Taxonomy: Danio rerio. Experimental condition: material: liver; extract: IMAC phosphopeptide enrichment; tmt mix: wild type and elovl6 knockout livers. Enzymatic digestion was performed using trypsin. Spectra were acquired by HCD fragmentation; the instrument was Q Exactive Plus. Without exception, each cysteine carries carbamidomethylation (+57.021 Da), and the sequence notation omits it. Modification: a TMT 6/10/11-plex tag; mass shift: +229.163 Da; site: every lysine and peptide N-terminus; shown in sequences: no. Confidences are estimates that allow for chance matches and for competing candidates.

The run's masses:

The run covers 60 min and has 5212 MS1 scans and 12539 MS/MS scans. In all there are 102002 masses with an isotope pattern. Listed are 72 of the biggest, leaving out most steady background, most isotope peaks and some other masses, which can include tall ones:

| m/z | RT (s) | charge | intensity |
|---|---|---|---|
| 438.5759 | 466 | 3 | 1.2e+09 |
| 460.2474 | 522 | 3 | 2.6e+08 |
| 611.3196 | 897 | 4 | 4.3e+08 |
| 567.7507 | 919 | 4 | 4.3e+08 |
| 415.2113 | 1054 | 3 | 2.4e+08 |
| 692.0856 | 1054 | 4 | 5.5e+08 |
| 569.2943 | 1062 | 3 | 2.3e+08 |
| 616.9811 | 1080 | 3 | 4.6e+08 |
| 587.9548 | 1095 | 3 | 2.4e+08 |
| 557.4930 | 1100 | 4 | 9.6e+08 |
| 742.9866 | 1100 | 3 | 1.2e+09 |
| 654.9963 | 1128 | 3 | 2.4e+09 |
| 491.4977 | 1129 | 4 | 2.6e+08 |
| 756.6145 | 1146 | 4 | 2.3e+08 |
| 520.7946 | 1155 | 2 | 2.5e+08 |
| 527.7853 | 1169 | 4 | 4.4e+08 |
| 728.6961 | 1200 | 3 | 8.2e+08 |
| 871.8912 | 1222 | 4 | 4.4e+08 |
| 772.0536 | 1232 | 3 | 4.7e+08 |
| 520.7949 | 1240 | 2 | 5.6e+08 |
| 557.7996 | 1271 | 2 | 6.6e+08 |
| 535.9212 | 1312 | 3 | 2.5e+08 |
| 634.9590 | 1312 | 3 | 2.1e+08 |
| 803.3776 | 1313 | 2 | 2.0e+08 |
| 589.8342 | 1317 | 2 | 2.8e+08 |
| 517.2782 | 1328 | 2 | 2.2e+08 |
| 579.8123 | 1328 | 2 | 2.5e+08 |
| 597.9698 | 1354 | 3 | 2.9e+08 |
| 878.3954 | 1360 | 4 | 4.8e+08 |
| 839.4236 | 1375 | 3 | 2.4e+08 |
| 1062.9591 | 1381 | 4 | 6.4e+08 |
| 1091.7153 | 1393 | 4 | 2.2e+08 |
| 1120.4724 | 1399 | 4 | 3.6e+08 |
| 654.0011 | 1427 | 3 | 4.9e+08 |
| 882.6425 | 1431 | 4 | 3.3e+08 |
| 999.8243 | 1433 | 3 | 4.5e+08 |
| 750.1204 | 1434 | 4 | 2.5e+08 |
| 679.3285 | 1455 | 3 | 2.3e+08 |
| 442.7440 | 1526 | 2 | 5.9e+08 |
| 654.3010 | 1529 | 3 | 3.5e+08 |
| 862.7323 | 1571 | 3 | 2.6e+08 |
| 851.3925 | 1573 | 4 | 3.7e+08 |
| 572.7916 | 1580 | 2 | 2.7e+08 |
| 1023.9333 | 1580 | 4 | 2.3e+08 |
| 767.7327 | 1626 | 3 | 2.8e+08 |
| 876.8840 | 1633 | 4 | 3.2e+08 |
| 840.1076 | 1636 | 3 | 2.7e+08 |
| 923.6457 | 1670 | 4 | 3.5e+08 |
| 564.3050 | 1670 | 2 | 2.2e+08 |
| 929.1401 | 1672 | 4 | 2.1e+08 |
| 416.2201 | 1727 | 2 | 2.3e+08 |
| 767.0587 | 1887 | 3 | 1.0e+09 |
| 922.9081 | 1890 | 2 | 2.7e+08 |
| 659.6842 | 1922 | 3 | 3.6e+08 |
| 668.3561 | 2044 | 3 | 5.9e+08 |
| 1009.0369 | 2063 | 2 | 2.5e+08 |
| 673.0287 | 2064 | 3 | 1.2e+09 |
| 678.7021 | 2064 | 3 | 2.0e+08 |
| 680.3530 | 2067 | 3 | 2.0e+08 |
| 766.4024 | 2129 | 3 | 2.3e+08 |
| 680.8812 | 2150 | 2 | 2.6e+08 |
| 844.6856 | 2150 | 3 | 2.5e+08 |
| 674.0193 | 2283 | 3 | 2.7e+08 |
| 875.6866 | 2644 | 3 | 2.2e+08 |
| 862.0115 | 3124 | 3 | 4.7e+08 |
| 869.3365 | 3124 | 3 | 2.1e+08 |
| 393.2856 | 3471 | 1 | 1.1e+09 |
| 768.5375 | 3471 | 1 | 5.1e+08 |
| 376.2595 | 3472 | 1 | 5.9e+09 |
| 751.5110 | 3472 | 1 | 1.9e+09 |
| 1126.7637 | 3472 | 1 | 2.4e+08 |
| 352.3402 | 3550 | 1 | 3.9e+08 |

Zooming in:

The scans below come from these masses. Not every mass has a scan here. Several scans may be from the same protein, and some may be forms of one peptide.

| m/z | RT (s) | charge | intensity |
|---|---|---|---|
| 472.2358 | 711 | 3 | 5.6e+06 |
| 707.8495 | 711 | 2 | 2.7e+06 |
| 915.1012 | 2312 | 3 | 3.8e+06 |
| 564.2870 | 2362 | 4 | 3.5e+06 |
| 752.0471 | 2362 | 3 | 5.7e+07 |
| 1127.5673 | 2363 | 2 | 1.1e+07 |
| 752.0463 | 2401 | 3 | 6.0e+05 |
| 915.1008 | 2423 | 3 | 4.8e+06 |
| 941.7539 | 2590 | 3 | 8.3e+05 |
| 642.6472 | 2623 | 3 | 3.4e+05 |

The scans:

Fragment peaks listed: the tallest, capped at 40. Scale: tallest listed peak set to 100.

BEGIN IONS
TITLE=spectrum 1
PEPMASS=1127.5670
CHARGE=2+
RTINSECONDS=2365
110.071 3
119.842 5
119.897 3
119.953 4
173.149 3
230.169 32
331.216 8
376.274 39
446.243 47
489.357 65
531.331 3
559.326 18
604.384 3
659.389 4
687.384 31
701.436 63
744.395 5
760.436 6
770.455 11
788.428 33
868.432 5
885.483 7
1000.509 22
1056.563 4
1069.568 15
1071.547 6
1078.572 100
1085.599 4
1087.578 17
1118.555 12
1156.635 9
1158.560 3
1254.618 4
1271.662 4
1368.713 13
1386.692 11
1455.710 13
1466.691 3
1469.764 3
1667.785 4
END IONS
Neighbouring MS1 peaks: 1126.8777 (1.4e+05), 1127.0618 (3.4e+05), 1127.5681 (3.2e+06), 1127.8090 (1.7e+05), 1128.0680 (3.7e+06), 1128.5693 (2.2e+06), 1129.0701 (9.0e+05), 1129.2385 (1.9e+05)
Candidates, best first:
  TDIQTPDASLDS(ph)PDLK [confident, 99%]
Fragment matches: whole tag 230.169, b1 331.216, y1 376.274, b2 446.243, y2 489.357, a3 531.331, b3 559.326, y3 604.384, a4 659.389, b4 687.384, y4 701.436, a5 760.436, y5-H3PO4 770.455, b5 788.428, y5 868.432, b6 885.483, b7 1000.509, b8 1071.547, precursor-H3PO4²⁺ 1078.572, y8-H3PO4 1085.599, precursor-H2O²⁺ 1118.555, y9-H3PO4 1156.635, y9 1254.618, b10 1271.662, y11-H3PO4 1368.713, b11 1386.692, b12-H3PO4 1455.710, y11 1466.691, y12-H3PO4 1469.764, b14-H3PO4 1667.785

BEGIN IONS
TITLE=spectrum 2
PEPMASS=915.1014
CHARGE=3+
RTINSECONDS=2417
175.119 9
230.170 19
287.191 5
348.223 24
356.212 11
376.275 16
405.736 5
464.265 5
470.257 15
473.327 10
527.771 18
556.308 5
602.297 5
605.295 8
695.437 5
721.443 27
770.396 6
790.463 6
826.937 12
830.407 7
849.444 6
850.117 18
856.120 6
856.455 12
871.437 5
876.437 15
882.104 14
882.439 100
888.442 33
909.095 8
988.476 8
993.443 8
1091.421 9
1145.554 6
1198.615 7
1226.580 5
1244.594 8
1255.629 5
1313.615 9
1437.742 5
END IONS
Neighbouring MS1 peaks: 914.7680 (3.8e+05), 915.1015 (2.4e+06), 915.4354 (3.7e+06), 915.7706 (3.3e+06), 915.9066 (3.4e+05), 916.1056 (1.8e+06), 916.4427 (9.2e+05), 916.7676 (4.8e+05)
Candidates, best first:
  GS(ph)FGGSSSDILLSGDDEDYKR [likely, 80%]
  GSFGGS(ph)SSDILLSGDDEDYKR [unlikely, 5%]
  GSFGGSS(ph)SDILLSGDDEDYKR [unlikely, 5%]
The peaks do not settle the modification site.
Fragment matches (best match): y1 175.119, whole tag 230.170, b1 287.191, y3²⁺ 348.223, b2-H3PO4 356.212, y4²⁺ 405.736, y5²⁺ 470.257, y6²⁺ 527.771, y3 695.437, y11²⁺ 770.396, y12²⁺ 826.937, precursor-H3PO4³⁺ 882.439, precursor-H2O³⁺ 909.095, b9-H3PO4 993.443, b9 1091.421, y19²⁺ 1145.554, y8 1226.580, y9 1313.615

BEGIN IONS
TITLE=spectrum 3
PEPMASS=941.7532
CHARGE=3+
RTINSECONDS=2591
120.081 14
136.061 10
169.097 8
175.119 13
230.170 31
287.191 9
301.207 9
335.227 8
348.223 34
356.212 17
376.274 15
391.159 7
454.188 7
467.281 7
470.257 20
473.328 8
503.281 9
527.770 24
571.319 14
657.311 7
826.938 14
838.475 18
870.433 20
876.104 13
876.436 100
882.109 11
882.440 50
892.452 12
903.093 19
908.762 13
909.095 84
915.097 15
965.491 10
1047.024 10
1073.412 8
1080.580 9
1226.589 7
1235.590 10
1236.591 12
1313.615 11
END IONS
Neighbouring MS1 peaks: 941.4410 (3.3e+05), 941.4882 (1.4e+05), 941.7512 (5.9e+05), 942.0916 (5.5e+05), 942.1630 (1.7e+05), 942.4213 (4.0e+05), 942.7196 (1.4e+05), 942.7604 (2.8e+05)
Candidates, best first:
  GS(ph)FGGSS(ph)SDILLSGDDEDYKR [unlikely, 35%]
  GS(ph)FGGS(ph)SSDILLSGDDEDYKR [unlikely, 30%]
  GS(ph)FGGSSS(ph)DILLSGDDEDYKR [unlikely, 30%]
The peaks do not settle the modification site.
Fragment matches (best match): immonium F 120.081, y1 175.119, whole tag 230.170, b1 287.191, y3²⁺ 348.223, b2-H3PO4 356.212, b2 454.188, y5²⁺ 470.257, b3-H3PO4 503.281, y6²⁺ 527.770, y9²⁺ 657.311, y12²⁺ 826.938, precursor-H3PO4³⁺ 909.095, b9-H3PO4 1073.412, y8 1226.589, y9 1313.615

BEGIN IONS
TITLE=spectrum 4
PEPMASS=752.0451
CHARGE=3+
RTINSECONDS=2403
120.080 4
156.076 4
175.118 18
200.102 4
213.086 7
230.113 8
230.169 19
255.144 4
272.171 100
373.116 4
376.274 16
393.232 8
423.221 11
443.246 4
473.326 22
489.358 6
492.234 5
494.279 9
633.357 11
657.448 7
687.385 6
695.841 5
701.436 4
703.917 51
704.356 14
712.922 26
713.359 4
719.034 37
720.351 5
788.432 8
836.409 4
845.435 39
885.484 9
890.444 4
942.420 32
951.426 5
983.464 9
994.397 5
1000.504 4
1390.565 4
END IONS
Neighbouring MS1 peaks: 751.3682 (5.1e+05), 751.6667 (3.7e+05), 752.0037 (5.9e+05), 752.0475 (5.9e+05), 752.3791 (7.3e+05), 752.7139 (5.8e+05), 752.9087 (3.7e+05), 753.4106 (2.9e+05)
The same neutral mass as scan 1, at another charge. Shared peaks include that scan's b4, b5, b6, b7, y1, y2 and y4.
Candidates, best first:
  TDIQTPDASLDS(ph)PDLK [probable, 90%]
  GS(ph)LSSLEAQNIPDCPK [unlikely, 10%]
The evidence is split between these peptides.
Fragment matches (best match): whole tag 230.169, y1 376.274, y6-H3PO4²⁺ 443.246, y2 489.358, y6²⁺ 492.234, b4 687.385, y4 701.436, b5 788.432, b6 885.484, y6 983.464, b7 1000.504

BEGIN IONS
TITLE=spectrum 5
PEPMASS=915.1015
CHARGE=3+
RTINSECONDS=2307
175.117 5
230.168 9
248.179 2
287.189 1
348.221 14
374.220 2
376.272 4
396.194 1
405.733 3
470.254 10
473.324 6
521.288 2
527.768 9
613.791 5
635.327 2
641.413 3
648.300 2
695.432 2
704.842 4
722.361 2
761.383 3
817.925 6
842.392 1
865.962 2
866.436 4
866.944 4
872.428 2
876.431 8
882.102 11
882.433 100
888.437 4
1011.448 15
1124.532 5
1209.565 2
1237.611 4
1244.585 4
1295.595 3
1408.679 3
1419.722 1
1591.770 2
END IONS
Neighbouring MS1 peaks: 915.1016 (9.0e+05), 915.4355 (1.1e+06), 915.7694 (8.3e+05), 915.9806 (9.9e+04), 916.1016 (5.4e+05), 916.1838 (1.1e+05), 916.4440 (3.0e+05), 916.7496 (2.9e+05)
Candidates, best first:
  GSFGGSSSDILLS(ph)GDDEDYKR [confident, 99%]
Fragment matches: y1 175.117, whole tag 230.168, b1 287.189, y3²⁺ 348.221, b2 374.220, y4²⁺ 405.733, y5²⁺ 470.254, b3 521.288, y6²⁺ 527.768, y8²⁺ 613.791, b5 635.327, y9-H3PO4²⁺ 648.300, y3 695.432, y10-H3PO4²⁺ 704.842, b6 722.361, y11-H3PO4²⁺ 761.383, y12-H3PO4²⁺ 817.925, precursor-H3PO4³⁺ 882.433, b9 1011.448, b10 1124.532, b11 1237.611, y9-H3PO4 1295.595, y10-H3PO4 1408.679, b13-H3PO4 1419.722, b15-H3PO4 1591.770

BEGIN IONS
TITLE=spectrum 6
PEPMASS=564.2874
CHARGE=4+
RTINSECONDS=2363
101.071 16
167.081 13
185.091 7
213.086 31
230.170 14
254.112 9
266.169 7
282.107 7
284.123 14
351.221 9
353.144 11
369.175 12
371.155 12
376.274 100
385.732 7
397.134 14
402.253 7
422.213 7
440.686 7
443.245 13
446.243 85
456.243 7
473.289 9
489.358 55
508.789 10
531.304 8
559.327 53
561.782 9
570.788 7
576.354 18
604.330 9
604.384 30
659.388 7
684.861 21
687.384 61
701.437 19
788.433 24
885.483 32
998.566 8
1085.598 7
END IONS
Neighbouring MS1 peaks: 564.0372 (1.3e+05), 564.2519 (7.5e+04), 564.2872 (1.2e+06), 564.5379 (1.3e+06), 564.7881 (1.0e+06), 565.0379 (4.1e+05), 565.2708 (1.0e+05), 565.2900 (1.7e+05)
Same neutral mass as scan 1, at another charge and at about the same time. The peaks in common include that scan's b3, b4, b5, b6, y1, y2, y3 and y4.
Candidates, best first:
  TDIQTPDASLDS(ph)PDLK [probable, 90%]
  TDIQTPDAS(ph)LDSPDLK [unlikely, 5%]
The peaks do not settle the modification site.
Fragment matches (best match): immonium Q 101.071, int(PD-CO) 185.091, int(PD) 213.086, whole tag 230.170, int(PDA) 284.123, y4²⁺ 351.221, int(PDAS) 371.155, y1 376.274, y5-H3PO4²⁺ 385.732, y6-H3PO4²⁺ 443.245, b2 446.243, y2 489.358, b3 559.327, y3 604.384, a4 659.388, y11-H3PO4²⁺ 684.861, b4 687.384, y4 701.437, b5 788.433, b6 885.483, y7-H3PO4 998.566, y8-H3PO4 1085.598

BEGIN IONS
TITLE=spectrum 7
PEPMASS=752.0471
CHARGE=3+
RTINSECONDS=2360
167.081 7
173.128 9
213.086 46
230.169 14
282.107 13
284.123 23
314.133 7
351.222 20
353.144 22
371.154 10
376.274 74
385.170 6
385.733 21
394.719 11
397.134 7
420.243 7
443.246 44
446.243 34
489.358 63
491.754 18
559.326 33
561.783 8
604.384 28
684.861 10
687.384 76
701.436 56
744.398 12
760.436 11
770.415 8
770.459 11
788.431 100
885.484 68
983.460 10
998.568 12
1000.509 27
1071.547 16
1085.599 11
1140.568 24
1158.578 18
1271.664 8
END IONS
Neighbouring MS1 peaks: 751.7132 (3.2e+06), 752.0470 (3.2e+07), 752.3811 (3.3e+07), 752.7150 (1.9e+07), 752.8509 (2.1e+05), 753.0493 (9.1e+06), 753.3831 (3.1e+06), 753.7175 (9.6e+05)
Same neutral mass as scan 1, in a different charge state and at about the same time. The peaks in common include that scan's b6, b7, b8, b10, y1, y2, y3 and y4.
Candidates, best first:
  TDIQTPDASLDS(ph)PDLK [confident, 99%]
Fragment matches: int(PD) 213.086, whole tag 230.169, int(PDA) 284.123, int(TPD) 314.133, y4²⁺ 351.222, int(PDAS) 371.154, y1 376.274, int(TPDA) 385.170, y5-H3PO4²⁺ 385.733, y6-H3PO4²⁺ 443.246, b2 446.243, y2 489.358, b3 559.326, y3 604.384, y11-H3PO4²⁺ 684.861, b4 687.384, y4 701.436, a5 760.436, b5-H2O 770.415, y5-H3PO4 770.459, b5 788.431, b6 885.484, y6 983.460, y7-H3PO4 998.568, b7 1000.509, b8 1071.547, y8-H3PO4 1085.599, b9-H2O 1140.568, b9 1158.578, b10 1271.664

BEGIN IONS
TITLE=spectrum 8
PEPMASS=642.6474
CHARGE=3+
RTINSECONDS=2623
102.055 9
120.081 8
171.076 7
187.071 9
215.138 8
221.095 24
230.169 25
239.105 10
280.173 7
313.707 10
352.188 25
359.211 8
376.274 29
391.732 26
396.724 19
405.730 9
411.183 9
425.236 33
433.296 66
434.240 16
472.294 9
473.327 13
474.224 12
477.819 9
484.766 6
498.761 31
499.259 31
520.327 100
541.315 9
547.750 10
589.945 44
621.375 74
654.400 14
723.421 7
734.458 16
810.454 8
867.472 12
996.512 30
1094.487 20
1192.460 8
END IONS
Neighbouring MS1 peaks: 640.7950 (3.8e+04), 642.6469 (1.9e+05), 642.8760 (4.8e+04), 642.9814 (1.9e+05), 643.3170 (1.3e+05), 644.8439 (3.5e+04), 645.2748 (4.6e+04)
Candidates, best first:
  ELS(ph)LS(ph)SGELTSGK [possible, 40%]
  ELS(ph)LSS(ph)GELTSGK [possible, 40%]
  ELSLS(ph)S(ph)GELTSGK [unlikely, 15%]
The peaks do not settle the modification site.
Fragment matches (best match): immonium E 102.055, int(GE) 187.071, int(LT) 215.138, whole tag 230.169, b1 359.211, y1 376.274, y2 433.296, b2 472.294, y3 520.327, b3-H3PO4 541.315, y4 621.375, b4-H3PO4 654.400, y5 734.458, b8-H3PO4 1094.487, b8 1192.460

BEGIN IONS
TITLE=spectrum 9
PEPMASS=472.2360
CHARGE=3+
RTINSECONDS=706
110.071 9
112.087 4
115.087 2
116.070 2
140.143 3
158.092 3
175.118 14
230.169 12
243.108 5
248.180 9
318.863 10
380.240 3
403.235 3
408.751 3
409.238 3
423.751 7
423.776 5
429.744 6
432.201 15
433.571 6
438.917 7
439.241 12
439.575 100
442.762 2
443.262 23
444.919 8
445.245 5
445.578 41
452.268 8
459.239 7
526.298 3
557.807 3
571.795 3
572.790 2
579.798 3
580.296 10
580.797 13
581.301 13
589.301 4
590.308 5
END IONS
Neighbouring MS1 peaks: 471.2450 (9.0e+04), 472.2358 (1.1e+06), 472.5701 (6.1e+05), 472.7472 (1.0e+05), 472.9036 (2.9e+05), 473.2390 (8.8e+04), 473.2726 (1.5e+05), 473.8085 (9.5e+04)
Candidates, best first:
  GGDKS(ph)PCR [confident, 98%]
Fragment matches: immonium R-NH3 112.087, y1-NH3 158.092, y1 175.118, whole tag 230.169, b4²⁺ 408.751, y5-H3PO4²⁺ 429.744, y3 432.201, precursor-H3PO4³⁺ 439.575, b5-H3PO4²⁺ 443.262, b3 459.239, b7-H3PO4²⁺ 571.795

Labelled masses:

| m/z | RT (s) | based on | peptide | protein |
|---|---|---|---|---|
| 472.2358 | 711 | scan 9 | GGDKS(ph)PCR | ahnak |
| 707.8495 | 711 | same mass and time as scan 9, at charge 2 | GGDKS(ph)PCR | ahnak |
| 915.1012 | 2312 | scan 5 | GSFGGSSSDILLS(ph)GDDEDYKR | ahnak |
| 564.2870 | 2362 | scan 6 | TDIQTPDASLDS(ph)PDLK (site uncertain) | ahnak |
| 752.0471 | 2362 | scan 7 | TDIQTPDASLDS(ph)PDLK | ahnak |
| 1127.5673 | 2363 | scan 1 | TDIQTPDASLDS(ph)PDLK | ahnak |
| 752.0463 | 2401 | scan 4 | TDIQTPDASLDS(ph)PDLK | ahnak |
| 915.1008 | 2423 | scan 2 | GS(ph)FGGSSSDILLSGDDEDYKR (site uncertain) | ahnak |
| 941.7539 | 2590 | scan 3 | GS(ph)FGGSS(ph)SDILLSGDDEDYKR (site uncertain) | ahnak |
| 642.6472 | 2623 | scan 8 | ELS(ph)LS(ph)SGELTSGK (site uncertain) | ahnak |

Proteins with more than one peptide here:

- Scans 1, 2, 3, 4, 5, 6, 7, 8 and 9: 4 peptides of AHNAK nucleoprotein (ahnak, F1QZ50). These scans cover residues 91-98, 110-130, 6020-6035 and 6265-6277 of its 6417 residues.